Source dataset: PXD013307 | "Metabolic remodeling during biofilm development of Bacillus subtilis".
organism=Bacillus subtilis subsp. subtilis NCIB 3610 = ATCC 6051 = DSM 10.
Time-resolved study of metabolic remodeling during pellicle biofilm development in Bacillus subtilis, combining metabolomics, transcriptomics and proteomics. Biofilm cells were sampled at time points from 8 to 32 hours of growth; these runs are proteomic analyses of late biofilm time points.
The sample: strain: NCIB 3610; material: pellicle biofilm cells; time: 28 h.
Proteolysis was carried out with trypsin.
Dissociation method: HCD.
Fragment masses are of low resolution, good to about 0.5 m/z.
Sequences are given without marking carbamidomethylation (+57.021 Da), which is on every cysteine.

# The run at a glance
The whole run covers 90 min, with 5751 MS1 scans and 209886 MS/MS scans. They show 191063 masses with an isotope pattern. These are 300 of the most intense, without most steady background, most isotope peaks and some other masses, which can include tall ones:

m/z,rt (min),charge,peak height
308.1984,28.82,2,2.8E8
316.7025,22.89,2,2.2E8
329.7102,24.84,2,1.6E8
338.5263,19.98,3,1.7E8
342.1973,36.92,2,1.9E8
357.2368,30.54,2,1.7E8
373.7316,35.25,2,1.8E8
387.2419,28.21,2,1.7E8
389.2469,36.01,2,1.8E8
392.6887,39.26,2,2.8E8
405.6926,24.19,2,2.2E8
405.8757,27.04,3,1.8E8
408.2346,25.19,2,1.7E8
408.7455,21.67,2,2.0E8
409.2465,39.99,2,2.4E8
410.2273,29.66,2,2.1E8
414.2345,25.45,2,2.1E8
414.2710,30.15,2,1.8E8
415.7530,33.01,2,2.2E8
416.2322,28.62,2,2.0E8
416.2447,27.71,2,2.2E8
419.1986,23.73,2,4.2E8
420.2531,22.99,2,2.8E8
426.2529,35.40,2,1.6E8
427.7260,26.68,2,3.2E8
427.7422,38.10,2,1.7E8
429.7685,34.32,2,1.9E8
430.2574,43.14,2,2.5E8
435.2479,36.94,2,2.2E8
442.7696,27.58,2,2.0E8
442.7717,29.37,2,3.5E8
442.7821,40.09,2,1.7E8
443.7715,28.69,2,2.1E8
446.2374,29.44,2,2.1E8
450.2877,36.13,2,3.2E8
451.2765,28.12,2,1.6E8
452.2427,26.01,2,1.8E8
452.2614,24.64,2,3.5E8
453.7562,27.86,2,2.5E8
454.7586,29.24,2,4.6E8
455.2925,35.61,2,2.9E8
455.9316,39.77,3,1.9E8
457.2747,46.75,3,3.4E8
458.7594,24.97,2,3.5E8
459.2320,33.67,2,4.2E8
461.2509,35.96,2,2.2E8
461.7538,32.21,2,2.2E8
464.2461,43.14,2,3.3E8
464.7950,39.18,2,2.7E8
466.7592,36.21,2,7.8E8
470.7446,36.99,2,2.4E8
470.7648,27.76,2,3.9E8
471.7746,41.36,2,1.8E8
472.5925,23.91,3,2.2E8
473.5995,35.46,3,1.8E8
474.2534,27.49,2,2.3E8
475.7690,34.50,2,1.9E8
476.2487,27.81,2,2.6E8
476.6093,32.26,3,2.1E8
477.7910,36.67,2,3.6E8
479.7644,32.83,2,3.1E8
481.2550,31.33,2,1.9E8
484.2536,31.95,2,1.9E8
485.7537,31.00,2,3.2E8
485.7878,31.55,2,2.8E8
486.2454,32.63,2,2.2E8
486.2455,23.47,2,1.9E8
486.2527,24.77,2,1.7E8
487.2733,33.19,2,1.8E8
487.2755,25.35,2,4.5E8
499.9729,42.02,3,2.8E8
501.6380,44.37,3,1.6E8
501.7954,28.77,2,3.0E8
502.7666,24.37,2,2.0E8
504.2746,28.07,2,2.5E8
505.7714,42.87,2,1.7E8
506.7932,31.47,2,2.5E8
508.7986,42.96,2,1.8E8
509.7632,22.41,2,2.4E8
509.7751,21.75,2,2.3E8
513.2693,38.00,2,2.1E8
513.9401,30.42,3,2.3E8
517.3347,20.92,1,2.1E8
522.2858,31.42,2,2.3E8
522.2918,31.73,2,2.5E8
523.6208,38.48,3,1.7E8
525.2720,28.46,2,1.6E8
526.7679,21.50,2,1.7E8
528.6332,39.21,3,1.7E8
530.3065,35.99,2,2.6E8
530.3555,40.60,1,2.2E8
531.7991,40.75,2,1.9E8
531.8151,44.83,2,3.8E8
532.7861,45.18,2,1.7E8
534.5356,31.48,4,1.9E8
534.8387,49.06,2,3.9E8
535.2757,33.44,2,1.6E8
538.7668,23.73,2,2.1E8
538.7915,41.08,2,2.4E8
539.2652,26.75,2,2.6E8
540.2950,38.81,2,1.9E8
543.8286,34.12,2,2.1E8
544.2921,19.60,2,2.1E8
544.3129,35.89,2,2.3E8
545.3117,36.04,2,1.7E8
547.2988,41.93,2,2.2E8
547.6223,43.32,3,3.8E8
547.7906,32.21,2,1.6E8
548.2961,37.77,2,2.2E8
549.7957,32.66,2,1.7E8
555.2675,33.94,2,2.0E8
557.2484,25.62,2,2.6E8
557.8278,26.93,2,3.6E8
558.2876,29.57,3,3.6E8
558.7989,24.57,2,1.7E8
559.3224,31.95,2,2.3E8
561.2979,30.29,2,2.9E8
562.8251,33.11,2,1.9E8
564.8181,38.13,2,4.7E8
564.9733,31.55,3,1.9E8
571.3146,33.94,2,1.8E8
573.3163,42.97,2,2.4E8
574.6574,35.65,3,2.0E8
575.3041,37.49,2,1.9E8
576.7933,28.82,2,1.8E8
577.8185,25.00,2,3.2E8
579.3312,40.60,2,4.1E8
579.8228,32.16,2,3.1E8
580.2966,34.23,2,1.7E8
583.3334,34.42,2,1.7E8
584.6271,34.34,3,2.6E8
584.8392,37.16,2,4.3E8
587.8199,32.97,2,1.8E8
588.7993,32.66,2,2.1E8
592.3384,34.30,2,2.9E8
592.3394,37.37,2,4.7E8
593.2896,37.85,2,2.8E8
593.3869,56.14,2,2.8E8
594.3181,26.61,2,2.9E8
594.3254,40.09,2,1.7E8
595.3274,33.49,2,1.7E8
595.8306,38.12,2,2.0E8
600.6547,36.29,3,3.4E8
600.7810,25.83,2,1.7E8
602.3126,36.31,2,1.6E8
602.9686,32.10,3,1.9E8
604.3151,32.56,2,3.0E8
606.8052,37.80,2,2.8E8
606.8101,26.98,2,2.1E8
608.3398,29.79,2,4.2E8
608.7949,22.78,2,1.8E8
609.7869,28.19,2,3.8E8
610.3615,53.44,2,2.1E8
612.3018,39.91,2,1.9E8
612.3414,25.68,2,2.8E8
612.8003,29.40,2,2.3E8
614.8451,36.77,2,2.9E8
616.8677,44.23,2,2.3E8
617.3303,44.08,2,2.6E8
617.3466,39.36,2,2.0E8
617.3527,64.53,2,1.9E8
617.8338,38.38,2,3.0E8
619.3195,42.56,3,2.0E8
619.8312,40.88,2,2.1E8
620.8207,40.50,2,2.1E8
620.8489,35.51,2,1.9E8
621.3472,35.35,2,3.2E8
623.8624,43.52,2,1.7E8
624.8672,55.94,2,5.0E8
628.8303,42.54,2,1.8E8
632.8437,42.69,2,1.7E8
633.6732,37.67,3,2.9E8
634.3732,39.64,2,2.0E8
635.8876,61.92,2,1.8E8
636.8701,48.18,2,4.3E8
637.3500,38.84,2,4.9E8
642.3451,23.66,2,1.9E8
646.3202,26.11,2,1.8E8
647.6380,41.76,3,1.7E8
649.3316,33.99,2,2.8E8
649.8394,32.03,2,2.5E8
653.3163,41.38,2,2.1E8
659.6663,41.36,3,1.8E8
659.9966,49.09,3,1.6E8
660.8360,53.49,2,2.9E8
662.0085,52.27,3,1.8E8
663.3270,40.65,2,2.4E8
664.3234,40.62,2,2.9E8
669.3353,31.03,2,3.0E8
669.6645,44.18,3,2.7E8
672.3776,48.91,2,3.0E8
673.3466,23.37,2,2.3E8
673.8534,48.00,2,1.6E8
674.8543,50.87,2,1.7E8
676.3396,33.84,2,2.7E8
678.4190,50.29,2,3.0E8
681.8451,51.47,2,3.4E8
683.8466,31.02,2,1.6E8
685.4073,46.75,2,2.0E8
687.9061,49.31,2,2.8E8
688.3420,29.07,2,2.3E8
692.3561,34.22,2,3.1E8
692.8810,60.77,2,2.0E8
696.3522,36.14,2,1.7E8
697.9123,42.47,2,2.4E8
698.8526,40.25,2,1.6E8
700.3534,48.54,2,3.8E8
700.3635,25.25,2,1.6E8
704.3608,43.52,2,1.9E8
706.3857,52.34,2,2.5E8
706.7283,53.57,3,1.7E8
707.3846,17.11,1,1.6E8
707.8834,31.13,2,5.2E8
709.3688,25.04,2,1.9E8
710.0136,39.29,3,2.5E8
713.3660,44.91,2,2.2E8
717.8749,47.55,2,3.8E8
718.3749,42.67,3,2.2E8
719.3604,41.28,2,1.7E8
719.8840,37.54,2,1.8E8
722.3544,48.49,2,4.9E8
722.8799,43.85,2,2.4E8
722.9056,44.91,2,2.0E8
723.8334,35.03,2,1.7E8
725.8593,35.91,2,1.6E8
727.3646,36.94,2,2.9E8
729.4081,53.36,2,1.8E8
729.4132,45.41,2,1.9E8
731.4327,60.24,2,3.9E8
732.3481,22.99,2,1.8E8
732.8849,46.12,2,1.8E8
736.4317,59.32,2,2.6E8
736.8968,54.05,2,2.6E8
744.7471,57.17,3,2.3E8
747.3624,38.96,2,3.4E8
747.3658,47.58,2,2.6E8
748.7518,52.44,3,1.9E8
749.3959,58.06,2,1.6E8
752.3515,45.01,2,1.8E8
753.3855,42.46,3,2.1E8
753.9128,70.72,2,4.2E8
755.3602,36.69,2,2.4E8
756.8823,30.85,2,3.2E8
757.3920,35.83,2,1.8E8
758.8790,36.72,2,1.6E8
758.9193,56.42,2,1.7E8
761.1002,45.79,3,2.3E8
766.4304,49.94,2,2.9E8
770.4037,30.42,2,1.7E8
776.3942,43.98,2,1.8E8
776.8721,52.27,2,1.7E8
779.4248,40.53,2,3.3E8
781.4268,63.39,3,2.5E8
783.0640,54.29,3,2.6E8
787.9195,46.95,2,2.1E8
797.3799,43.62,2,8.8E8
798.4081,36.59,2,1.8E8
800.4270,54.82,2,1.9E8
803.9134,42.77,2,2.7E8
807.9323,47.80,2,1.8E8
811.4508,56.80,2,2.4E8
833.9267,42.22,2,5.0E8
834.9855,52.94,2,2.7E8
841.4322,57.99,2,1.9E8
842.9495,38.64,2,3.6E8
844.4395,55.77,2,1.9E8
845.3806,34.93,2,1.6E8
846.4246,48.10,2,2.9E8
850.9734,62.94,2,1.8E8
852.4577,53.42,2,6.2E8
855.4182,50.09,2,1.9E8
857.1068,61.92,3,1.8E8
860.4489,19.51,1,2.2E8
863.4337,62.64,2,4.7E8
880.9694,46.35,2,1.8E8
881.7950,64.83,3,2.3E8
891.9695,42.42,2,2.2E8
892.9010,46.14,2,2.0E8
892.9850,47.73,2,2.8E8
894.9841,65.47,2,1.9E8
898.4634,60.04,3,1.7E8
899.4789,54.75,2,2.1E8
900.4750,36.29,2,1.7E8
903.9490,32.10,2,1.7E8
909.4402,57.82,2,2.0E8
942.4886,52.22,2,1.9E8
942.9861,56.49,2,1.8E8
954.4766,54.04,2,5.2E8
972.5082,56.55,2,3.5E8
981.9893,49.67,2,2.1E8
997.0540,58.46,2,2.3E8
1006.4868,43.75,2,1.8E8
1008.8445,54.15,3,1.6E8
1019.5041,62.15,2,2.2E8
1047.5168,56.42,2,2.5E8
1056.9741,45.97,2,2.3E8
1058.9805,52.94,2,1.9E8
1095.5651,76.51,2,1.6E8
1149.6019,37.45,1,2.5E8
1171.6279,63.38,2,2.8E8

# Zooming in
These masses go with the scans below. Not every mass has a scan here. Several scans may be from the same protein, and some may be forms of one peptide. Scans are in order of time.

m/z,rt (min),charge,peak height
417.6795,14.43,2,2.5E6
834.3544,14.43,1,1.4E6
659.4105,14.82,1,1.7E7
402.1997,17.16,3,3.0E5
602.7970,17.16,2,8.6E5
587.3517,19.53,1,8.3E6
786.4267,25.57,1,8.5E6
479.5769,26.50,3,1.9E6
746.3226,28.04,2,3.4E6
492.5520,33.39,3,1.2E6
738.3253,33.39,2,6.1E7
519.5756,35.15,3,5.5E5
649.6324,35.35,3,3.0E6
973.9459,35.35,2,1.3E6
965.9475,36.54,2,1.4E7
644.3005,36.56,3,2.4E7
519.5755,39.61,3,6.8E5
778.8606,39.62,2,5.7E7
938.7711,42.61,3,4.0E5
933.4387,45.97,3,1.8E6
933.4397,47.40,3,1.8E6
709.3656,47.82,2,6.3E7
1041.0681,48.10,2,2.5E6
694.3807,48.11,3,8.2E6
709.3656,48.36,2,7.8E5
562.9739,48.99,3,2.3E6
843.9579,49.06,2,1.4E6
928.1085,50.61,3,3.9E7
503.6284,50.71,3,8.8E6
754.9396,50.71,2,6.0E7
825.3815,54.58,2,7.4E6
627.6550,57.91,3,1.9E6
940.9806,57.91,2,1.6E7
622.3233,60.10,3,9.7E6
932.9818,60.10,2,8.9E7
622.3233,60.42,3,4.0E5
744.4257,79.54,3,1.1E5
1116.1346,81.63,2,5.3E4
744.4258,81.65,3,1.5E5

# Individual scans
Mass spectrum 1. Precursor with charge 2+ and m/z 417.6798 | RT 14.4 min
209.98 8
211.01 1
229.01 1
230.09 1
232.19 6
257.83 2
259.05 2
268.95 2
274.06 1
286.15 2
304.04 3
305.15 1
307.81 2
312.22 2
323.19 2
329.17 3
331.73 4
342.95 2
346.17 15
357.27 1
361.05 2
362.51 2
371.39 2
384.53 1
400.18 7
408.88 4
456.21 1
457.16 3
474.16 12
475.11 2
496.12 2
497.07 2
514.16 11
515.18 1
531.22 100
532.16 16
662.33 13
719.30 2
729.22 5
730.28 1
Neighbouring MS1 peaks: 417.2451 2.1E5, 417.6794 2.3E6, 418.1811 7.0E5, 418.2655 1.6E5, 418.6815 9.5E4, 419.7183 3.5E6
Assignment: DGMGQNGR (very strong)
Protein: Urease subunit alpha (ureC, P77837)
Assigned peaks: 232.19 [y2] | 304.04 [b3] | 329.17 [y3-NH3] | 331.73 [y6²⁺] | 346.17 [y3] | 408.88 [precursor-H2O²⁺] | 457.16 [y4-NH3] | 474.16 [y4] | 475.11 [y4 iso1] | 514.16 [y5-NH3] | 515.18 [y5-NH3 iso1] | 531.22 [y5] | 532.16 [y5 iso1] | 662.33 [y6]

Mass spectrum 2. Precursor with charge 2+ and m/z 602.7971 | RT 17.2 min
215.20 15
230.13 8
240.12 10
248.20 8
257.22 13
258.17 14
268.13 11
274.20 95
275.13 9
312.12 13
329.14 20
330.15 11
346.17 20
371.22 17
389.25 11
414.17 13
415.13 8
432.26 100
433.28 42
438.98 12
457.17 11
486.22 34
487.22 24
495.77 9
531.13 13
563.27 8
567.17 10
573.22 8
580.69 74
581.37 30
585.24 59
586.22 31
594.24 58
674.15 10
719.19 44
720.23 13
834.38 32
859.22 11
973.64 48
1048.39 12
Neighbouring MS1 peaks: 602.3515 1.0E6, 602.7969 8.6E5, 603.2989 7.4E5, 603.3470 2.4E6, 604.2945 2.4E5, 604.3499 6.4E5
Relative to scan 1, the neutral mass is about 370.23 Da heavier. Shared peaks include that scan's y3 and y5. Shifted by that mass: scan 1's b3 to 674.15 (b6 here).
Assignment: TIRDGMGQNGR (very strong)
Protein: Urease subunit alpha (ureC, P77837)
Assigned peaks: 215.20 [b2] | 329.14 [y3-NH3] | 346.17 [y3] | 371.22 [b3] | 457.17 [y4-NH3] | 486.22 [b4] | 495.77 [y9²⁺] | 531.13 [y5] | 594.24 [precursor-H2O²⁺] | 674.15 [b6] | 719.19 [y7] | 720.23 [y7 iso1] | 834.38 [y8] | 859.22 [b8] | 973.64 [b9]

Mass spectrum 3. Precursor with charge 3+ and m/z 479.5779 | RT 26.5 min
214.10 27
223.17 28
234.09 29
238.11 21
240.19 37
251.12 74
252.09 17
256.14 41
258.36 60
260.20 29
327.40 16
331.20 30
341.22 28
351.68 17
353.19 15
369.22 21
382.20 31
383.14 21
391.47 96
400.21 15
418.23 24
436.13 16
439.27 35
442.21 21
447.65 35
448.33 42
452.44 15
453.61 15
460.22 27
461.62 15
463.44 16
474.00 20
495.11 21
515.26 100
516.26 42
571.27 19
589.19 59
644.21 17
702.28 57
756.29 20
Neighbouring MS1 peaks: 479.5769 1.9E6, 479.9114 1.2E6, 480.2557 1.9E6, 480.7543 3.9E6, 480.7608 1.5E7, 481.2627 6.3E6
Assignment: LHEDWGT(-h2o)TPSAIK (weak); else LHEDWGTT(-h2o)PSAIK (weak)
Too few site-determining ions to place the modification firmly.
Protein: Urease subunit alpha (ureC, P77837)
Assigned peaks (best match): 223.17 [a2] | 251.12 [b2] | 258.36 [y5²⁺] | 260.20 [y2] | 331.20 [y3] | 341.22 [b5²⁺ or y7-H2O²⁺] | 400.21 [y4-H2O] | 418.23 [y4] | 461.62 [b8²⁺] | 495.11 [b4] | 515.26 [y5] | 516.26 [y5 iso1] | 589.19 [b11²⁺] | 756.29 [y8]

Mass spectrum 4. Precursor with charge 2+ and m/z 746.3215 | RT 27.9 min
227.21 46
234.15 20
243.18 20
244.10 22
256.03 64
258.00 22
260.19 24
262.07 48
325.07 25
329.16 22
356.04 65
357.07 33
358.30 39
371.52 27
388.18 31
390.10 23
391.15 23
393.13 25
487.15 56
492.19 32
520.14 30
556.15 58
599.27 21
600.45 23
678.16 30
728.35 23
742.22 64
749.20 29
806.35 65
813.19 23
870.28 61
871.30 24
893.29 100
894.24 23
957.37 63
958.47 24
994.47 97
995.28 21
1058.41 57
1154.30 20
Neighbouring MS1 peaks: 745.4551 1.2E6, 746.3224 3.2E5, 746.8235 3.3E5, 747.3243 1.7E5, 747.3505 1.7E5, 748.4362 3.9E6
Assignment: ATTCTSGAWYM(ox)AR (very strong)
Protein: Urease subunit alpha (ureC, P77837)
Assigned peaks: 256.03 [b3-H2O] | 393.13 [y3] | 556.15 [y4] | 742.22 [y5] | 813.19 [y6] | 870.28 [y7] | 871.30 [y7 iso1] | 957.37 [y8] | 958.47 [y8 iso1] | 1058.41 [y9]

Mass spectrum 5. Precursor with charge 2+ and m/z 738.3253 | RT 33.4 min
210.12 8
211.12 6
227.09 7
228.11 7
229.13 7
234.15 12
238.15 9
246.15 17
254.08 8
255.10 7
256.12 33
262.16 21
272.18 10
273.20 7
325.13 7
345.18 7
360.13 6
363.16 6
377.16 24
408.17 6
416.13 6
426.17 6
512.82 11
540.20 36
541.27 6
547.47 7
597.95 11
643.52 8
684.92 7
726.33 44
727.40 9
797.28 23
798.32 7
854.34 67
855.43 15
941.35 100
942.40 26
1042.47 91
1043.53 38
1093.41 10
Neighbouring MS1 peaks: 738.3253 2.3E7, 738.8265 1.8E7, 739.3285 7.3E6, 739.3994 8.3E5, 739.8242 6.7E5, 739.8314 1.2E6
Relative to scan 4, this peptide measures about 15.99 Da lighter. Moved by the same mass: scan 4's y3 to 377.16, y4 to 540.20, y5 to 726.33, y6 to 797.28, y7 to 854.34.
Assignment: ATTCTSGAWYMAR (very strong)
Protein: Urease subunit alpha (ureC, P77837)
Assigned peaks: 246.15 [y2 or a3] | 256.12 [b3-H2O] | 360.13 [y3-NH3] | 377.16 [y3] | 416.13 [b4-H2O] | 512.82 [y9-H2O²⁺] | 540.20 [y4] | 541.27 [y4 iso1] | 726.33 [y5] | 727.40 [y5 iso1] | 797.28 [y6] | 798.32 [y6 iso1] | 854.34 [y7] | 855.43 [y7 iso1] | 941.35 [y8] | 942.40 [y8 iso1] | 1042.47 [y9] | 1043.53 [y9 iso1]

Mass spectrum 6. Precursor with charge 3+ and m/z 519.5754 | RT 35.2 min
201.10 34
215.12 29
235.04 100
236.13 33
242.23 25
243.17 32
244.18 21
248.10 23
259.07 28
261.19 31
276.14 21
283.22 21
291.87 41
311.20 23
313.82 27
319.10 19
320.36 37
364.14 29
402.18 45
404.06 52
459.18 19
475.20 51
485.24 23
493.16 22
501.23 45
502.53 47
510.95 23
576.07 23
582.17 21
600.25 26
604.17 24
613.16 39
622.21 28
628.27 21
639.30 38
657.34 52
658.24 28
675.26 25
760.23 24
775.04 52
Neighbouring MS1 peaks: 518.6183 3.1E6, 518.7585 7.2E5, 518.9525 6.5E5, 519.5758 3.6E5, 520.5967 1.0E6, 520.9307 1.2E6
Assignment: EEYAELFGPTTGDK (strong)
Protein: Urease subunit alpha (ureC, P77837)
Assigned peaks: 259.07 [b2] | 261.19 [y5²⁺] | 319.10 [y3] | 475.20 [b4-H2O] | 493.16 [b4] | 600.25 [y6-H2O] | 604.17 [b5-H2O] | 622.21 [b5] | 639.30 [b12-H2O²⁺] | 675.26 [y7]

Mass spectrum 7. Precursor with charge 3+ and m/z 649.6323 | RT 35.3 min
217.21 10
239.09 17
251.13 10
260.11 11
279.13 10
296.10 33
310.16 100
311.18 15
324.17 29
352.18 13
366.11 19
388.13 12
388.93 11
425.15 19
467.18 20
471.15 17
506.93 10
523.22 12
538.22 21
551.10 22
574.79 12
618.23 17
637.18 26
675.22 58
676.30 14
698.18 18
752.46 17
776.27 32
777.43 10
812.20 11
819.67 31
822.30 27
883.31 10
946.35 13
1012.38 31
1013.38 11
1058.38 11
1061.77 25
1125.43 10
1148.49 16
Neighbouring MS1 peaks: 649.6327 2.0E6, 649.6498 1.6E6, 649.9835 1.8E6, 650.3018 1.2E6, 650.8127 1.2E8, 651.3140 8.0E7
Against scan 6, this peptide measures about 390.17 Da heavier. The peaks in common include that scan's y7. Moved by the same mass: that scan's b4 to 883.31 (b7 here), b5 to 1012.38 (b8 here).
Assignment: M(ox)SREEYAELFGPTTGDK (strong)
Protein: Urease subunit alpha (ureC, P77837)
Assigned peaks: 310.16 [y6²⁺] | 506.93 [b8²⁺] | 618.23 [y6] | 637.18 [b10²⁺] | 675.22 [y7] | 676.30 [y7 iso1] | 812.20 [b6] | 822.30 [y8] | 883.31 [b7] | 1012.38 [b8] | 1013.38 [b8 iso1] | 1125.43 [b9]

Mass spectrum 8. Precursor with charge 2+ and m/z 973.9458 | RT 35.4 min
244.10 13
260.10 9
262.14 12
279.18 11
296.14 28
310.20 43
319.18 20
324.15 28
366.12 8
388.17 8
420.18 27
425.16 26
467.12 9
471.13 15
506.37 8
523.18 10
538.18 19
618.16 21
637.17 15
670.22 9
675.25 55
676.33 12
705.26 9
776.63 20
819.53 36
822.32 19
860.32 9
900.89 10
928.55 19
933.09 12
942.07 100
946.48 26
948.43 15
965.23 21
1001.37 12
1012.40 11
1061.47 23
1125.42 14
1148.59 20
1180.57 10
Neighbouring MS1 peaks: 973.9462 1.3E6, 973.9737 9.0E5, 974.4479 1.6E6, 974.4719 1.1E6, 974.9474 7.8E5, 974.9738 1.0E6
The same neutral mass as scan 7, at another charge and at about the same time. Recurring here: scan 7's b8, b9, y6, y7 and y8.
Assignment: M(ox)SREEYAELFGPTTGDK (very strong)
Protein: Urease subunit alpha (ureC, P77837)
Assigned peaks: 244.10 [y2-H2O] | 262.14 [y2] | 319.18 [y3] | 420.18 [y4] | 618.16 [y6] | 675.25 [y7] | 676.33 [y7 iso1] | 822.32 [y8] | 900.89 [b16²⁺ or y16²⁺] | 1012.40 [b8] | 1125.42 [b9]

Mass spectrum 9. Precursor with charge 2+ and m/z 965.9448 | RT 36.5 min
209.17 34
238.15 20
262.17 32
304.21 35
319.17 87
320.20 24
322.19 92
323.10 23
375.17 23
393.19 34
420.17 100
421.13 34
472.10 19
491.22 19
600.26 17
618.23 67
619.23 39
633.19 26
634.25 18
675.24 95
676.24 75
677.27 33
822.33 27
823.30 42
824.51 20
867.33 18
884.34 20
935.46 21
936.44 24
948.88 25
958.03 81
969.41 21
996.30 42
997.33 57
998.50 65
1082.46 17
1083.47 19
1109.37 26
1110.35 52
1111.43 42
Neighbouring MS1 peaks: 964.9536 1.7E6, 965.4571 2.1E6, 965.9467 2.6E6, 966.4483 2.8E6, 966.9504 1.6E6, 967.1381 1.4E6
Compared with scan 7, the neutral mass is about 16.00 Da lighter. Shared peaks include scan 7's y6, y7 and y8. Shifted by that mass: scan 7's b7 to 867.33, b8 to 996.30, b9 to 1109.37.
Assignment: MSREEYAELFGPTTGDK (very strong)
Protein: Urease subunit alpha (ureC, P77837)
Assigned peaks: 262.17 [y2] | 319.17 [y3] | 375.17 [b3] | 420.17 [y4] | 421.13 [y4 iso1] | 600.26 [y6-H2O] | 618.23 [y6] | 633.19 [b5] | 675.24 [y7] | 822.33 [y8] | 867.33 [b7] | 935.46 [y9] | 996.30 [b8] | 1109.37 [b9]

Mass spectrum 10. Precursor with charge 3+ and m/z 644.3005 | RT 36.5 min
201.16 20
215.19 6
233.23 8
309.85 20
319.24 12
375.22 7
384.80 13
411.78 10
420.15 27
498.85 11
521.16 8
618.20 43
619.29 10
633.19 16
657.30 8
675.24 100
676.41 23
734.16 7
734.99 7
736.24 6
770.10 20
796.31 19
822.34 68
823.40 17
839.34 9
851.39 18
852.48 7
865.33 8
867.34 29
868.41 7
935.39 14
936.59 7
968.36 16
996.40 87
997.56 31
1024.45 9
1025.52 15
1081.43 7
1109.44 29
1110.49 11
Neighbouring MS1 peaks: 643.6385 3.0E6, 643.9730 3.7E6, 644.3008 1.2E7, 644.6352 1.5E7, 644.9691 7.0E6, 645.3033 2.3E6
Same neutral mass as scan 9, at another charge and at about the same time. Recurring here: that scan's b8, b9, y3, y4, y6, y7, y8 and y9.
Assignment: MSREEYAELFGPTTGDK (very strong)
Protein: Urease subunit alpha (ureC, P77837)
Assigned peaks: 309.85 [y6²⁺] | 319.24 [y3] | 375.22 [b3] | 411.78 [y8²⁺] | 420.15 [y4] | 498.85 [b8²⁺] | 521.16 [y5] | 618.20 [y6] | 619.29 [y6 iso1] | 633.19 [b5] | 675.24 [y7] | 676.41 [y7 iso1] | 796.31 [b6] | 822.34 [y8] | 823.40 [y8 iso1] | 839.34 [a7] | 867.34 [b7] | 868.41 [b7 iso1] | 935.39 [y9] | 996.40 [b8] | 997.56 [b8 iso1] | 1081.43 [a9] | 1109.44 [b9] | 1110.49 [b9 iso1]

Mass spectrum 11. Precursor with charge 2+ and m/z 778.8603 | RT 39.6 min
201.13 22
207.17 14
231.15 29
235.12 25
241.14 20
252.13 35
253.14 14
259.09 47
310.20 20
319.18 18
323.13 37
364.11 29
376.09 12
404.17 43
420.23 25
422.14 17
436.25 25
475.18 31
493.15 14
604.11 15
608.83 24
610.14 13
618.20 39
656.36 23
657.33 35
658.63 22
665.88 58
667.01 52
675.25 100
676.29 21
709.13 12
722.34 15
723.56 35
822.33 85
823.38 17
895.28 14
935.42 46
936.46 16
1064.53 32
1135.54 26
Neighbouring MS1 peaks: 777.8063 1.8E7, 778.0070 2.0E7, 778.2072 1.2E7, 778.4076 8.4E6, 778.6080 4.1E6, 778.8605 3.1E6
Same neutral mass as scan 6, at another charge, but 4 min later. Shared peaks include that scan's b2, b4, y3 and y7.
Assignment: EEYAELFGPTTGDK (very strong)
Protein: Urease subunit alpha (ureC, P77837)
Assigned peaks: 231.15 [a2] | 241.14 [b2-H2O] | 259.09 [b2] | 319.18 [y3] | 404.17 [b3-H2O] | 420.23 [y4] | 422.14 [b3] | 475.18 [b4-H2O] | 493.15 [b4] | 604.11 [b5-H2O] | 618.20 [y6] | 675.25 [y7] | 676.29 [y7 iso1] | 822.33 [y8] | 823.38 [y8 iso1] | 935.42 [y9] | 936.46 [y9 iso1] | 1064.53 [y10] | 1135.54 [y11]

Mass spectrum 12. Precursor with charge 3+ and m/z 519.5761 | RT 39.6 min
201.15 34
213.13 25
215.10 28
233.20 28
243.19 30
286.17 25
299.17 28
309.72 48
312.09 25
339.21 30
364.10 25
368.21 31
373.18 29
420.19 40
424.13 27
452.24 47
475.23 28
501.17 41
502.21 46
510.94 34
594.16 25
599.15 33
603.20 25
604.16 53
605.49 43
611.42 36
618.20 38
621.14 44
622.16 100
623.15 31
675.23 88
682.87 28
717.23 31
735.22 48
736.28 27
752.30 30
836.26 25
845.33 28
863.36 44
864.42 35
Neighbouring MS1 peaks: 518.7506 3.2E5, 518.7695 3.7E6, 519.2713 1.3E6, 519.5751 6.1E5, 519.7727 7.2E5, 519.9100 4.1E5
Same neutral mass as scan 11, at another charge and at about the same time. The peaks in common include that scan's y4, y6 and y7.
Assignment: EEYAELFGPTTGDK (strong)
Protein: Urease subunit alpha (ureC, P77837)
Assigned peaks: 309.72 [y6²⁺] | 420.19 [y4] | 594.16 [a5] | 604.16 [b5-H2O] | 618.20 [y6] | 622.16 [b5] | 623.15 [b5 iso1] | 675.23 [y7] | 717.23 [b6-H2O] | 735.22 [b6] | 736.28 [b6 iso1]

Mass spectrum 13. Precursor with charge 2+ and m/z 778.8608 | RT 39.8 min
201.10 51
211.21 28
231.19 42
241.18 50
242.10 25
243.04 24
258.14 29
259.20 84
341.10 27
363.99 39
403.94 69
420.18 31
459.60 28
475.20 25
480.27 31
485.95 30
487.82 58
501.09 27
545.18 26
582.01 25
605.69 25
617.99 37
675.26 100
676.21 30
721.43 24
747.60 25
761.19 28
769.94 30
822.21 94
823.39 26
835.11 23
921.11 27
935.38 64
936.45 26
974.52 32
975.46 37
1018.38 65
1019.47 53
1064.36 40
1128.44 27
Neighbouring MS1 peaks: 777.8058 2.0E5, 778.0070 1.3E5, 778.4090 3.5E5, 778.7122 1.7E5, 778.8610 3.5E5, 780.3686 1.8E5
Same neutral mass as scan 12, at another charge and at about the same time. The peaks in common include scan 12's y4, y6 and y7.
Assignment: EEYAELFGPTTGDK (very strong)
Protein: Urease subunit alpha (ureC, P77837)
Assigned peaks: 231.19 [a2] | 259.20 [b2] | 403.94 [b3-H2O] | 420.18 [y4] | 475.20 [b4-H2O] | 617.99 [y6] | 675.26 [y7] | 676.21 [y7 iso1] | 769.94 [precursor-H2O²⁺] | 822.21 [y8] | 823.39 [y8 iso1] | 921.11 [b8-H2O] | 935.38 [y9] | 936.45 [y9 iso1] | 1018.38 [b9-H2O] | 1019.47 [b9-H2O iso1] | 1064.36 [y10]

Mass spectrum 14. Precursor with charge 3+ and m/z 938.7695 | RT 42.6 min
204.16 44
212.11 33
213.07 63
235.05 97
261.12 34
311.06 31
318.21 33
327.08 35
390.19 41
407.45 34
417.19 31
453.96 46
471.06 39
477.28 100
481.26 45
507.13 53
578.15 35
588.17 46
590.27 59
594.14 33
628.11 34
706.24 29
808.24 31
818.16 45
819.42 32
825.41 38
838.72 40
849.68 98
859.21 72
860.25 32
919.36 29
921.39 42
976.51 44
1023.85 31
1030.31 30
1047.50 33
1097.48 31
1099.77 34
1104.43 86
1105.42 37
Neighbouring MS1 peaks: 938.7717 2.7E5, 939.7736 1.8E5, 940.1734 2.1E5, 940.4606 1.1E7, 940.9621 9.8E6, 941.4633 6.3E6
Assignment: SGNPDIM(ox)DGVDPHM(ox)VIGAGTEVISGEGK (strong)
Protein: Urease subunit alpha (ureC, P77837)
Assigned peaks: 204.16 [y2] | 390.19 [y4] | 471.06 [b5] | 477.28 [y5] | 590.27 [y6] | 818.16 [y8] | 849.68 [y17²⁺] | 919.36 [y9] | 976.51 [y10] | 1030.31 [y11-NH3] | 1047.50 [y11] | 1104.43 [y12] | 1105.42 [y12 iso1]

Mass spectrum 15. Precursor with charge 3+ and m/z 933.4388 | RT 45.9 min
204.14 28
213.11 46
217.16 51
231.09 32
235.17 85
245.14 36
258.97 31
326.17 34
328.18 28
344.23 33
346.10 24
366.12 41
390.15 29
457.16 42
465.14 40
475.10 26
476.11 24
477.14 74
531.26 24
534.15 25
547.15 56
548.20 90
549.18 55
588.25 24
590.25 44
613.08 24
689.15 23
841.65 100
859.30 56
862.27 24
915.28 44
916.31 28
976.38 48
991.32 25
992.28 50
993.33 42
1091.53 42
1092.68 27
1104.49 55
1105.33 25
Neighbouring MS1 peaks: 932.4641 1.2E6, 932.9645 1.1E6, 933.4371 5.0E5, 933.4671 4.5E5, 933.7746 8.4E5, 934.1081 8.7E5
Against scan 14, the neutral mass is about 15.99 Da lighter. Recurring here: scan 14's y2, y4, y5, y6, y10 and y12. Shifted by that mass, divided by the ion's charge: scan 14's y17²⁺ to 841.65.
Assignment: SGNPDIM(ox)DGVDPHMVIGAGTEVISGEGK (strong); else SGNPDIMDGVDPHM(ox)VIGAGTEVISGEGK (very weak)
Too few site-determining ions to place the modification firmly.
Protein: Urease subunit alpha (ureC, P77837)
Assigned peaks (best match): 204.14 [y2] | 231.09 [a3] | 258.97 [b3] | 328.18 [a4] | 390.15 [y4] | 477.14 [y5] | 590.25 [y6] | 841.65 [y17²⁺] | 976.38 [y10] | 991.32 [b20²⁺] | 1104.49 [y12] | 1105.33 [y12 iso1]

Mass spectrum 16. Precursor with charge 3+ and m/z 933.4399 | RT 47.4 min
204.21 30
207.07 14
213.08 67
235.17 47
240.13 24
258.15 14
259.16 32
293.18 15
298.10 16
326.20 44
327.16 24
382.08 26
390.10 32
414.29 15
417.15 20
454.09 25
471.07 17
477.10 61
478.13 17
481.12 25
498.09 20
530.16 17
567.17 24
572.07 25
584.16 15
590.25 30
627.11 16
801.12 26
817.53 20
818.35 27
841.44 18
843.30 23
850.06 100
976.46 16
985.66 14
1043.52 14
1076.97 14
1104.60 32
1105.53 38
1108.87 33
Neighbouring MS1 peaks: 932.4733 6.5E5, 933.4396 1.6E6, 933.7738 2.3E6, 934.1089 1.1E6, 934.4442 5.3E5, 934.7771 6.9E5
The same precursor as scan 15. Shared peaks include scan 15's b3, y2, y4, y5, y6, y10, y12 and y17²⁺.
Assignment: SGNPDIM(ox)DGVDPHMVIGAGTEVISGEGK (moderate); else SGNPDIMDGVDPHM(ox)VIGAGTEVISGEGK (very weak)
Too few site-determining ions to place the modification firmly.
Protein: Urease subunit alpha (ureC, P77837)
Assigned peaks (best match): 204.21 [y2] | 259.16 [b3] | 390.10 [y4] | 454.09 [b5-NH3] | 471.07 [b5] | 477.10 [y5] | 478.13 [y5 iso1] | 567.17 [b6-NH3] | 584.16 [b6] | 590.25 [y6] | 818.35 [y8] | 841.44 [y17²⁺] | 976.46 [y10] | 1104.60 [y12]

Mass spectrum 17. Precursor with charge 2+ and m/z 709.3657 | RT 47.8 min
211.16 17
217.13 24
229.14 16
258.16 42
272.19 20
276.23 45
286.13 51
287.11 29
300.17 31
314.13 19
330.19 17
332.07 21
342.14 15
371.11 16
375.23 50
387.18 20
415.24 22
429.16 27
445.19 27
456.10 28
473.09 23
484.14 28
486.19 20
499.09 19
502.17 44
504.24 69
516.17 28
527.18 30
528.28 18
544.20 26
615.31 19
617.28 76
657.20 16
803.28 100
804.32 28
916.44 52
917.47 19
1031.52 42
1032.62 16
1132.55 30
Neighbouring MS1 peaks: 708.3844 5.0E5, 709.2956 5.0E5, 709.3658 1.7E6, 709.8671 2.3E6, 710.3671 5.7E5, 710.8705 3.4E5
Assignment: LGDTDLWIEVEK (very strong)
Protein: Urease subunit alpha (ureC, P77837)
Assigned peaks: 258.16 [a3] | 276.23 [y2] | 286.13 [b3] | 375.23 [y3] | 387.18 [b4] | 484.14 [b5-H2O] | 486.19 [y4-H2O] | 502.17 [b5] | 504.24 [y4] | 516.17 [y8²⁺] | 615.31 [b6] | 617.28 [y5] | 803.28 [y6] | 804.32 [y6 iso1] | 916.44 [y7] | 917.47 [y7 iso1] | 1031.52 [y8] | 1032.62 [y8 iso1] | 1132.55 [y9]

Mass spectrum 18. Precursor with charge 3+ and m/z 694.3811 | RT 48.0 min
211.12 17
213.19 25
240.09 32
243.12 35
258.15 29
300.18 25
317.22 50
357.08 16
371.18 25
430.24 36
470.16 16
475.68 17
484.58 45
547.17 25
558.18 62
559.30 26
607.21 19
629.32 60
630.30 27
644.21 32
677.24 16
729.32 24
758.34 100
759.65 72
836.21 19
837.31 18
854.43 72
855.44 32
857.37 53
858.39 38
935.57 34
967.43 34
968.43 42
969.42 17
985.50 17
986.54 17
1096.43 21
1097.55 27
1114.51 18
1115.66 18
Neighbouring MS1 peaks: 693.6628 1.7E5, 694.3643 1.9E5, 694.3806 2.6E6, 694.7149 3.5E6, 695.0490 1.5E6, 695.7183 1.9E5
Assignment: GNASDKAPLIEQVEAGAIGLK (very strong)
Protein: Urease subunit alpha (ureC, P77837)
Assigned peaks: 243.12 [b3] | 300.18 [y3-NH3] | 317.22 [y3] | 371.18 [b8²⁺] | 430.24 [y4] | 475.68 [b10-NH3²⁺ or b10-H2O²⁺] | 484.58 [b10²⁺] | 558.18 [y6 or y11²⁺] | 629.32 [y7] | 630.30 [y7 iso1] | 644.21 [b7] | 758.34 [y8] | 854.43 [b9] | 855.44 [b9 iso1] | 857.37 [y9] | 967.43 [b10] | 968.43 [b20²⁺] | 985.50 [y10] | 1096.43 [b11] | 1097.55 [y11-NH3] | 1114.51 [y11]

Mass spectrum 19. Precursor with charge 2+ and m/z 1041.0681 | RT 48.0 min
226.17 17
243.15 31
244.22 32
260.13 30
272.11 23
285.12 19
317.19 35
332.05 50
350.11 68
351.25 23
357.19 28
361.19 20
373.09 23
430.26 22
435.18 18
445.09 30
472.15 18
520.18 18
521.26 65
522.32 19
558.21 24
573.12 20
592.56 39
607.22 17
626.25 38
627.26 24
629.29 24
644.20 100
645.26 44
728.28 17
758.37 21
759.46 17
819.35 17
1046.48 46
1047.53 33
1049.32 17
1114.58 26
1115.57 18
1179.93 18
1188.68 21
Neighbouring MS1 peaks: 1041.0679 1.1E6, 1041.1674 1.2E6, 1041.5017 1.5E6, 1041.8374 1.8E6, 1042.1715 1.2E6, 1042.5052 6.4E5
Same neutral mass as scan 18, at another charge and at about the same time. Shared peaks include that scan's b7, y3, y4, y7, y8 and y11.
Assignment: GNASDKAPLIEQVEAGAIGLK (very strong)
Protein: Urease subunit alpha (ureC, P77837)
Assigned peaks: 243.15 [b3 or y2-NH3] | 260.13 [y2] | 317.19 [y3] | 430.26 [y4] | 445.09 [b5] | 558.21 [y6] | 573.12 [b6] | 626.25 [b7-H2O] | 629.29 [y7] | 644.20 [b7] | 645.26 [b7 iso1] | 758.37 [y8] | 1114.58 [y11] | 1115.57 [y11 iso1]

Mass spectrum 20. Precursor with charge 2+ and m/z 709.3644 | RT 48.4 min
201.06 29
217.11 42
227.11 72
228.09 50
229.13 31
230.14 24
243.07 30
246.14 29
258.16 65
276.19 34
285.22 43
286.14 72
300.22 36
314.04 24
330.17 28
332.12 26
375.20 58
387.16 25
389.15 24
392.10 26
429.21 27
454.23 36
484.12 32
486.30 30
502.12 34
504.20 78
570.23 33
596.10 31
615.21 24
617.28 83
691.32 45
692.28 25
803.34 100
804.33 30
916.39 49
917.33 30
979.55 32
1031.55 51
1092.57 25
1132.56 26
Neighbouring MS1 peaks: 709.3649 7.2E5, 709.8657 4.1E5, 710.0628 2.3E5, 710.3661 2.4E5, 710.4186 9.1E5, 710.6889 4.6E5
The same precursor as scan 17. Shared peaks include that scan's y2, y3, y4, y5, y6, y7, y8 and y9.
Assignment: LGDTDLWIEVEK (very strong)
Protein: Urease subunit alpha (ureC, P77837)
Assigned peaks: 258.16 [a3] | 276.19 [y2] | 286.14 [b3] | 375.20 [y3] | 387.16 [b4] | 484.12 [b5-H2O] | 502.12 [b5] | 504.20 [y4] | 615.21 [b6] | 617.28 [y5] | 803.34 [y6] | 804.33 [y6 iso1] | 916.39 [y7] | 917.33 [y7 iso1] | 1031.55 [y8] | 1132.56 [y9]

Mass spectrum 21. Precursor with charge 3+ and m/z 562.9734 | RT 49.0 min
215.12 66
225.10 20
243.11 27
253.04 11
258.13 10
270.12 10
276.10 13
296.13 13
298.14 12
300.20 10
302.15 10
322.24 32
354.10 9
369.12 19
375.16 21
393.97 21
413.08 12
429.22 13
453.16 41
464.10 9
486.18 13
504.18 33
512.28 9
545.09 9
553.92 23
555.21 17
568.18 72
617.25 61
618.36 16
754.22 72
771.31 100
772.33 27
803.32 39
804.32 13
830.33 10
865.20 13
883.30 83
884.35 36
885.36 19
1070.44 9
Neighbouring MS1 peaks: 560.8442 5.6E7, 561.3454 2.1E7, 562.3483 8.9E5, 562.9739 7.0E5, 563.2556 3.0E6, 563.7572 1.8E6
Compared with scan 17, this peptide measures about 269.18 Da heavier. Recurring here: scan 17's y2, y3, y4, y5 and y6. Shifted by that mass: that scan's b3 to 555.21 (b5 here), b5 to 771.31 (b7 here).
Assignment: IRLGDTDLWIEVEK (very strong)
Protein: Urease subunit alpha (ureC, P77837)
Assigned peaks: 253.04 [b2-NH3 or y4²⁺] | 258.13 [y2-H2O] | 270.12 [b2] | 276.10 [y2] | 375.16 [y3] | 486.18 [y4-H2O] | 504.18 [y4] | 555.21 [b5] | 617.25 [y5] | 618.36 [y5 iso1] | 771.31 [b7] | 772.33 [b7 iso1] | 803.32 [y6] | 804.32 [y6 iso1] | 1070.44 [b9]

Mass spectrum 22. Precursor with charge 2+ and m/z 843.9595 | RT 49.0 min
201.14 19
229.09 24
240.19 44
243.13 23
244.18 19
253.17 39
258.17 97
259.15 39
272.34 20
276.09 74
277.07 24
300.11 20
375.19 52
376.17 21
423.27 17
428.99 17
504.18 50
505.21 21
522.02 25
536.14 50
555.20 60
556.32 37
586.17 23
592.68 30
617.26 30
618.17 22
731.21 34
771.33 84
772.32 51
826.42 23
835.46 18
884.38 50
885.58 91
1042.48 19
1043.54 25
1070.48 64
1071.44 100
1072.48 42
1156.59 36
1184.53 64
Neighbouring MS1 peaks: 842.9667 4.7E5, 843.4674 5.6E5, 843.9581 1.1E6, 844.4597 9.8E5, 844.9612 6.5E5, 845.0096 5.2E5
Same neutral mass as scan 21, at another charge and at about the same time. Shared peaks include scan 21's b5, b7, b9, y2, y3, y4 and y5.
Assignment: IRLGDTDLWIEVEK (very strong)
Protein: Urease subunit alpha (ureC, P77837)
Assigned peaks: 253.17 [b2-NH3] | 276.09 [y2] | 375.19 [y3] | 423.27 [b4-NH3] | 504.18 [y4] | 505.21 [y4 iso1] | 555.20 [b5] | 617.26 [y5] | 771.33 [b7] | 772.32 [b7 iso1] | 884.38 [b8] | 1042.48 [a9] | 1070.48 [b9]

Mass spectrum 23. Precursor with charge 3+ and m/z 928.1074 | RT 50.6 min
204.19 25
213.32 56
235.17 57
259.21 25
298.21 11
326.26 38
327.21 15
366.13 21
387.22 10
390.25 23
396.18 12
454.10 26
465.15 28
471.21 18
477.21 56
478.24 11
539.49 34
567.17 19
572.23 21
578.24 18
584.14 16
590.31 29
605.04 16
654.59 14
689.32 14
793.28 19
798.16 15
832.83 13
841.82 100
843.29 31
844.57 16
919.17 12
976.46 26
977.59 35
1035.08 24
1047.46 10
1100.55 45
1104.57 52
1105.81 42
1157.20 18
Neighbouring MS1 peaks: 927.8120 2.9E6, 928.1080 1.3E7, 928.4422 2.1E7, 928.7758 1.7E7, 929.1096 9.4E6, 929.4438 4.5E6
Compared with scan 15, this peptide measures about 15.99 Da lighter. Shared peaks include scan 15's b3, y2, y4, y5, y6, y10, y12 and y17²⁺.
Assignment: SGNPDIMDGVDPHMVIGAGTEVISGEGK (very strong)
Protein: Urease subunit alpha (ureC, P77837)
Assigned peaks: 204.19 [y2] | 259.21 [b3] | 390.25 [y4] | 454.10 [b5-NH3] | 471.21 [b5] | 477.21 [y5] | 478.24 [y5 iso1] | 567.17 [b6-NH3] | 572.23 [y6-H2O] | 584.14 [b6] | 590.31 [y6] | 689.32 [y7] | 793.28 [y16²⁺] | 841.82 [y17²⁺] | 976.46 [y10] | 1047.46 [y11 or b21²⁺] | 1104.57 [y12]

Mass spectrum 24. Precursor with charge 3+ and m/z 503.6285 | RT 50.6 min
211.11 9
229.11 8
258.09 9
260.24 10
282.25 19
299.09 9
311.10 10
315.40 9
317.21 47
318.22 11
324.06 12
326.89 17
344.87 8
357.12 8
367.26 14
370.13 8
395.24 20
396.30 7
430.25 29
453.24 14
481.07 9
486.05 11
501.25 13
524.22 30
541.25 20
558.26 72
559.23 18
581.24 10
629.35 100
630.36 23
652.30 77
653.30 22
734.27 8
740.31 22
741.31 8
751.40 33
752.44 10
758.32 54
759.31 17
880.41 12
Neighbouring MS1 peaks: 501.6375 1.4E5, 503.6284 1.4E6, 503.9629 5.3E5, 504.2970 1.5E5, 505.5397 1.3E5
Compared with scan 18, this peptide measures about 572.26 Da lighter. The peaks in common include that scan's y3, y4, y7 and y8. Shifted by that mass: scan 18's b9 to 282.25 (b3 here), b10 to 395.24 (b4 here), b11 to 524.22 (b5 here).
Assignment: APLIEQVEAGAIGLK (very strong)
Protein: Urease subunit alpha (ureC, P77837)
Assigned peaks: 260.24 [y2] | 282.25 [b3] | 315.40 [y7²⁺] | 317.21 [y3] | 367.26 [a4 or b7-H2O²⁺] | 395.24 [b4] | 396.30 [b4 iso1] | 430.25 [y4] | 501.25 [y5] | 524.22 [b5] | 541.25 [y6-NH3] | 558.26 [y6] | 559.23 [y6 iso1] | 629.35 [y7] | 630.36 [y7 iso1] | 652.30 [b6] | 653.30 [b6 iso1] | 734.27 [b7-NH3] | 751.40 [b7] | 752.44 [b7 iso1] | 758.32 [y8] | 759.31 [y8 iso1] | 880.41 [b8]

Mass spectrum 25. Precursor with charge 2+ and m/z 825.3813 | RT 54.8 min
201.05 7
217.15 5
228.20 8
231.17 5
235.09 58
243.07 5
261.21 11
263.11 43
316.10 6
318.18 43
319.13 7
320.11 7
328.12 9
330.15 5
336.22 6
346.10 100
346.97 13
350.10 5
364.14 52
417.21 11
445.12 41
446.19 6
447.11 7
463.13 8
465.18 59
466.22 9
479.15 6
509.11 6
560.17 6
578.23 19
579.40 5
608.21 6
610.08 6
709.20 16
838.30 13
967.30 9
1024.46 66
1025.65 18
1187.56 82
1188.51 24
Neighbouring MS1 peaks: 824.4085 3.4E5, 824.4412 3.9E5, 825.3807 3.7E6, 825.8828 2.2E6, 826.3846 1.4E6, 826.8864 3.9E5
Assignment: DFTVYGEEMIFGGGK (very strong)
Protein: Urease subunit alpha (ureC, P77837)
Assigned peaks: 235.09 [a2] | 243.07 [y3-H2O] | 261.21 [y3] | 263.11 [b2] | 318.18 [y4] | 336.22 [a3] | 346.10 [b3-H2O] | 364.14 [b3] | 445.12 [b4-H2O] | 446.19 [b4-H2O iso1] | 447.11 [y5-H2O] | 463.13 [b4] | 465.18 [y5] | 466.22 [y5 iso1] | 560.17 [y6-H2O] | 578.23 [y6] | 579.40 [y6 iso1] | 608.21 [b5-H2O] | 709.20 [y7] | 838.30 [y8] | 967.30 [y9] | 1024.46 [y10] | 1025.65 [y10 iso1] | 1187.56 [y11] | 1188.51 [y11 iso1]

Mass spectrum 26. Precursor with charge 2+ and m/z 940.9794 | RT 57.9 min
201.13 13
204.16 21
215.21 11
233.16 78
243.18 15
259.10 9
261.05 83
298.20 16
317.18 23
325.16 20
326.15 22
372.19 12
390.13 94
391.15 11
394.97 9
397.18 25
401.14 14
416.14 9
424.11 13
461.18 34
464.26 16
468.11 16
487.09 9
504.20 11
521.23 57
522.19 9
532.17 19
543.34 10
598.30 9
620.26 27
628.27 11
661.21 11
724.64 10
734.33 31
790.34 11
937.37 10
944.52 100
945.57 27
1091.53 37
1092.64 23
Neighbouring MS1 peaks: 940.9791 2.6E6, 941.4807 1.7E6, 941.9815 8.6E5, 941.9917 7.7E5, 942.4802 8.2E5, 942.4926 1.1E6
Assignment: M(ox)LEAAEEFPINVGFLGK (very strong)
Protein: Urease subunit alpha (ureC, P77837)
Assigned peaks: 204.16 [y2] | 233.16 [a2] | 243.18 [b2-H2O] | 261.05 [b2] | 317.18 [y3] | 372.19 [b3-H2O] | 390.13 [b3] | 391.15 [b3 iso1] | 424.11 [y8²⁺] | 461.18 [b4] | 464.26 [y4] | 504.20 [a5 or y5-NH3] | 521.23 [y5] | 522.19 [y5 iso1] | 532.17 [b5] | 620.26 [y6] | 661.21 [b6] | 734.33 [y7] | 790.34 [b7] | 937.37 [b8] | 944.52 [y9] | 945.57 [y9 iso1] | 1091.53 [y10] | 1092.64 [y10 iso1]

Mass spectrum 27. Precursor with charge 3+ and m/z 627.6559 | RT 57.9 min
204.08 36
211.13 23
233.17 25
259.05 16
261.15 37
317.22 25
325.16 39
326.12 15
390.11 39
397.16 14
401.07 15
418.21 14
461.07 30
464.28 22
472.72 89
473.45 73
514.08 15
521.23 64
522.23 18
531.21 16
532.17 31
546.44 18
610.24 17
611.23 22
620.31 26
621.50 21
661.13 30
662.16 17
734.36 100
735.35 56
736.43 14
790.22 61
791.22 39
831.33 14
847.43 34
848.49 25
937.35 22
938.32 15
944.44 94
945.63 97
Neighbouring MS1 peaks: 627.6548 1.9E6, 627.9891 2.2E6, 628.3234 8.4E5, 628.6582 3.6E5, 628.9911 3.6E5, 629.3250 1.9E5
The same neutral mass as scan 26, in a different charge state and at about the same time. Recurring here: that scan's b8, y2, y3, y4, y5, y6, y7 and y9.
Assignment: M(ox)LEAAEEFPINVGFLGK (very strong)
Protein: Urease subunit alpha (ureC, P77837)
Assigned peaks: 204.08 [y2] | 261.15 [b2 or y5²⁺] | 317.22 [y3] | 390.11 [b3] | 461.07 [b4] | 464.28 [y4] | 472.72 [y9²⁺] | 514.08 [b5-H2O] | 521.23 [y5] | 522.23 [y5 iso1] | 532.17 [b5] | 546.44 [y10²⁺] | 611.23 [y11²⁺] | 620.31 [y6] | 661.13 [b6] | 662.16 [b6 iso1] | 734.36 [y7] | 735.35 [y7 iso1] | 790.22 [b7] | 791.22 [b7 iso1] | 847.43 [y8] | 937.35 [b8] | 938.32 [b8 iso1] | 944.44 [y9]

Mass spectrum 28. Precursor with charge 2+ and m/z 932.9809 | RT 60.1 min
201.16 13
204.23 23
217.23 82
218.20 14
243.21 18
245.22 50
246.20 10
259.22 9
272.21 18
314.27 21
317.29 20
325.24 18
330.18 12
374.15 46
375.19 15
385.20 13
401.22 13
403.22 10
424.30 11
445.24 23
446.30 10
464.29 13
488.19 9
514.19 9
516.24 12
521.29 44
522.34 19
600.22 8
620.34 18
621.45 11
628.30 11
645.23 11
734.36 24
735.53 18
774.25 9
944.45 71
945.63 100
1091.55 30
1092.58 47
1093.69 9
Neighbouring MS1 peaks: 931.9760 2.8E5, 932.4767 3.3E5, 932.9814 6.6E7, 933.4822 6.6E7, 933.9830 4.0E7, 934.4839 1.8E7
Against scan 26, this peptide measures about 16.00 Da lighter. The peaks in common include scan 26's y3, y4, y5, y6, y7, y8²⁺, y9 and y10. Shifted by that mass: scan 26's b2 to 245.22, b3 to 374.15, b4 to 445.24, b5 to 516.24, b6 to 645.23.
Assignment: MLEAAEEFPINVGFLGK (very strong)
Protein: Urease subunit alpha (ureC, P77837)
Assigned peaks: 204.23 [y2] | 217.23 [a2] | 245.22 [b2] | 317.29 [y3] | 374.15 [b3] | 375.19 [b3 iso1] | 424.30 [y8²⁺] | 445.24 [b4] | 464.29 [y4] | 488.19 [a5] | 516.24 [b5] | 521.29 [y5] | 522.34 [y5 iso1] | 620.34 [y6] | 628.30 [b6-NH3] | 645.23 [b6] | 734.36 [y7] | 774.25 [b7] | 944.45 [y9] | 1091.55 [y10]

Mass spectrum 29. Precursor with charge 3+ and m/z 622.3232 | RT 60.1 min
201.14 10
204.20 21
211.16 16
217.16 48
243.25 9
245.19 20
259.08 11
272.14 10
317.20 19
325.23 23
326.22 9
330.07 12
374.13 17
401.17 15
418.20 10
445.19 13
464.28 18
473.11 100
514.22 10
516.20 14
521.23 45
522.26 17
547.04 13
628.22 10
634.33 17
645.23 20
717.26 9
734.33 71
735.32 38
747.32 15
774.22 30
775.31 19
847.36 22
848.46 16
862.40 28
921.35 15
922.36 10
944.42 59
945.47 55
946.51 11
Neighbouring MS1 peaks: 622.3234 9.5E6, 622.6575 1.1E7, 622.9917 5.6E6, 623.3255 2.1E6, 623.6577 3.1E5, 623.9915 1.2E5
Same neutral mass as scan 28, at another charge and at about the same time. Shared peaks include that scan's b6, b7, y2, y3, y4, y5, y7 and y9.
Assignment: MLEAAEEFPINVGFLGK (very strong)
Protein: Urease subunit alpha (ureC, P77837)
Assigned peaks: 204.20 [y2] | 217.16 [a2] | 245.19 [b2] | 317.20 [y3] | 374.13 [b3] | 445.19 [b4] | 464.28 [y4] | 473.11 [y9²⁺] | 516.20 [b5] | 521.23 [y5] | 522.26 [y5 iso1] | 645.23 [b6] | 734.33 [y7] | 735.32 [y7 iso1] | 774.22 [b7] | 775.31 [b7 iso1] | 847.36 [y8] | 921.35 [b8] | 922.36 [b8 iso1] | 944.42 [y9]

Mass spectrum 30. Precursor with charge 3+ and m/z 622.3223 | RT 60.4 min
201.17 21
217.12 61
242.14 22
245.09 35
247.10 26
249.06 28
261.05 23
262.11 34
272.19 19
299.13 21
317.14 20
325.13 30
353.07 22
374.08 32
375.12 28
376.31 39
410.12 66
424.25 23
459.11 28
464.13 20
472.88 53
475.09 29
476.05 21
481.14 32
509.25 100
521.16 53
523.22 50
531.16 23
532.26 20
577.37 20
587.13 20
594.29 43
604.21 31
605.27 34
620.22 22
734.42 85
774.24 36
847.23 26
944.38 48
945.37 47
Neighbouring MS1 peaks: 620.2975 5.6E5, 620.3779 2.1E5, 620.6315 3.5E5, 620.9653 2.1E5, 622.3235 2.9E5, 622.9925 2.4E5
Same neutral mass as scan 28, in a different charge state and at about the same time. The peaks in common include scan 28's b7, y3, y4, y5, y6, y7, y8²⁺ and y9.
Assignment: MLEAAEEFPINVGFLGK (very strong)
Protein: Urease subunit alpha (ureC, P77837)
Assigned peaks: 217.12 [a2] | 245.09 [b2] | 261.05 [y5²⁺] | 299.13 [y3-H2O] | 317.14 [y3] | 374.08 [b3] | 424.25 [y8²⁺] | 464.13 [y4] | 472.88 [y9²⁺] | 521.16 [y5] | 620.22 [y6] | 734.42 [y7] | 774.24 [b7] | 847.23 [y8] | 944.38 [y9]

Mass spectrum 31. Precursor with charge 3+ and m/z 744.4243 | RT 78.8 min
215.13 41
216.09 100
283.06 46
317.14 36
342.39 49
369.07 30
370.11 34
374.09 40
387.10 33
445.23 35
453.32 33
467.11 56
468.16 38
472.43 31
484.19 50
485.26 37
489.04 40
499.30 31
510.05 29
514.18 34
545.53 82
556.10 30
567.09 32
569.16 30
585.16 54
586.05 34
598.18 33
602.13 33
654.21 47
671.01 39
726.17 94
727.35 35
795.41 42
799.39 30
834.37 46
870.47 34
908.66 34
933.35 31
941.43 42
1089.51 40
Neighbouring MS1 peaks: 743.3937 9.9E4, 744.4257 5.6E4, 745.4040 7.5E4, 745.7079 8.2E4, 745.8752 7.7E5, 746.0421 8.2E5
Assignment: DGALDLVITNVVLLDYTGIVK (weak)
Protein: Urease subunit alpha (ureC, P77837), if the peptide is right
Assigned peaks: 216.09 [a3] | 556.10 [b11²⁺] | 585.16 [b6] | 795.41 [y7] | 908.66 [b17²⁺ or y8]

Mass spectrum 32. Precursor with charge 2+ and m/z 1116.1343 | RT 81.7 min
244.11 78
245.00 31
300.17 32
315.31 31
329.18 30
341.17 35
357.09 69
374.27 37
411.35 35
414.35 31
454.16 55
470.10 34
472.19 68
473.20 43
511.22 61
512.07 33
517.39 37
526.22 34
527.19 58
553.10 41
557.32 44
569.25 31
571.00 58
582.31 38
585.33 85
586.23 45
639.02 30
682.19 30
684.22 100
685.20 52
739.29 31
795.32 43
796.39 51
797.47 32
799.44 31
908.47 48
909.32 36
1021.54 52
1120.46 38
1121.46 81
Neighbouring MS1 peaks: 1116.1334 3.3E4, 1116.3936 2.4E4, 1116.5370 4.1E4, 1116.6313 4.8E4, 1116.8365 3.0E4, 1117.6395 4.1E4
Assignment: DGALDLVITNVVLLDYTGIVK (very strong)
Protein: Urease subunit alpha (ureC, P77837)
Assigned peaks: 244.11 [b3] | 329.18 [a4] | 341.17 [y3-H2O] | 357.09 [b4] | 454.16 [b5-H2O] | 472.19 [b5] | 517.39 [y5] | 585.33 [b6] | 684.22 [b7] | 685.20 [b7 iso1] | 795.32 [y7] | 908.47 [y8] | 1021.54 [y9] | 1120.46 [y10]

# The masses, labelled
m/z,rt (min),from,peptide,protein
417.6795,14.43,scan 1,DGMGQNGR,ureC
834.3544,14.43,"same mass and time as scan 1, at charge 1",DGMGQNGR,ureC
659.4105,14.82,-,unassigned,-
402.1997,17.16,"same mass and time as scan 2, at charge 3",TIRDGMGQNGR,ureC
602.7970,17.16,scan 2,TIRDGMGQNGR,ureC
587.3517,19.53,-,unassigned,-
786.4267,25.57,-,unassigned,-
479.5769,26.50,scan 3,LHEDWGT(-h2o)TPSAIK (site uncertain),ureC
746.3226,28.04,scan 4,ATTCTSGAWYM(ox)AR,ureC
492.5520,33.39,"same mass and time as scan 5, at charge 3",ATTCTSGAWYMAR,ureC
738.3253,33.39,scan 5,ATTCTSGAWYMAR,ureC
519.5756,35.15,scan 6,EEYAELFGPTTGDK,ureC
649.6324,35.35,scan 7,M(ox)SREEYAELFGPTTGDK,ureC
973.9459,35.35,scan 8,M(ox)SREEYAELFGPTTGDK,ureC
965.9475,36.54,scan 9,MSREEYAELFGPTTGDK,ureC
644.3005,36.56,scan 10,MSREEYAELFGPTTGDK,ureC
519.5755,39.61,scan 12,EEYAELFGPTTGDK,ureC
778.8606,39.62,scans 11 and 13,EEYAELFGPTTGDK,ureC
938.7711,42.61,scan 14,SGNPDIM(ox)DGVDPHM(ox)VIGAGTEVISGEGK,ureC
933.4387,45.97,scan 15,SGNPDIM(ox)DGVDPHMVIGAGTEVISGEGK (site uncertain),ureC
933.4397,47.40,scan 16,SGNPDIM(ox)DGVDPHMVIGAGTEVISGEGK (site uncertain),ureC
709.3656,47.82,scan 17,LGDTDLWIEVEK,ureC
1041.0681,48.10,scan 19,GNASDKAPLIEQVEAGAIGLK,ureC
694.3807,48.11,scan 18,GNASDKAPLIEQVEAGAIGLK,ureC
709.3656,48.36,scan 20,LGDTDLWIEVEK,ureC
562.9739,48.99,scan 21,IRLGDTDLWIEVEK,ureC
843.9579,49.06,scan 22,IRLGDTDLWIEVEK,ureC
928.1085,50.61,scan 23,SGNPDIMDGVDPHMVIGAGTEVISGEGK,ureC
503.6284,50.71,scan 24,APLIEQVEAGAIGLK,ureC
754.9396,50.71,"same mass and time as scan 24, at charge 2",APLIEQVEAGAIGLK,ureC
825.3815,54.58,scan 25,DFTVYGEEMIFGGGK,ureC
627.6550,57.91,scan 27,M(ox)LEAAEEFPINVGFLGK,ureC
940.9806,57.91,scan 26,M(ox)LEAAEEFPINVGFLGK,ureC
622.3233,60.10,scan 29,MLEAAEEFPINVGFLGK,ureC
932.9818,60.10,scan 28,MLEAAEEFPINVGFLGK,ureC
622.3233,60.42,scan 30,MLEAAEEFPINVGFLGK,ureC
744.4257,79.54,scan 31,DGALDLVITNVVLLDYTGIVK (uncertain),"ureC, if the peptide is right"
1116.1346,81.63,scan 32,DGALDLVITNVVLLDYTGIVK,ureC
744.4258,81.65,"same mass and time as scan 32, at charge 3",DGALDLVITNVVLLDYTGIVK,ureC

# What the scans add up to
- Scans 1, 2, 3, 4, 5, 6, 7, 8, 9, 10, 11, 12, 13, 14, 15, 16, 17, 18, 19, 20, 21, 22, 23, 24, 25, 26, 27, 28, 29, 30 and 32: 14 peptides of Urease subunit alpha (ureC, P77837). These scans cover residues 3-59, 64-84, 100-127 and 170-233 of its 569 residues. Scan 31 may belong here too.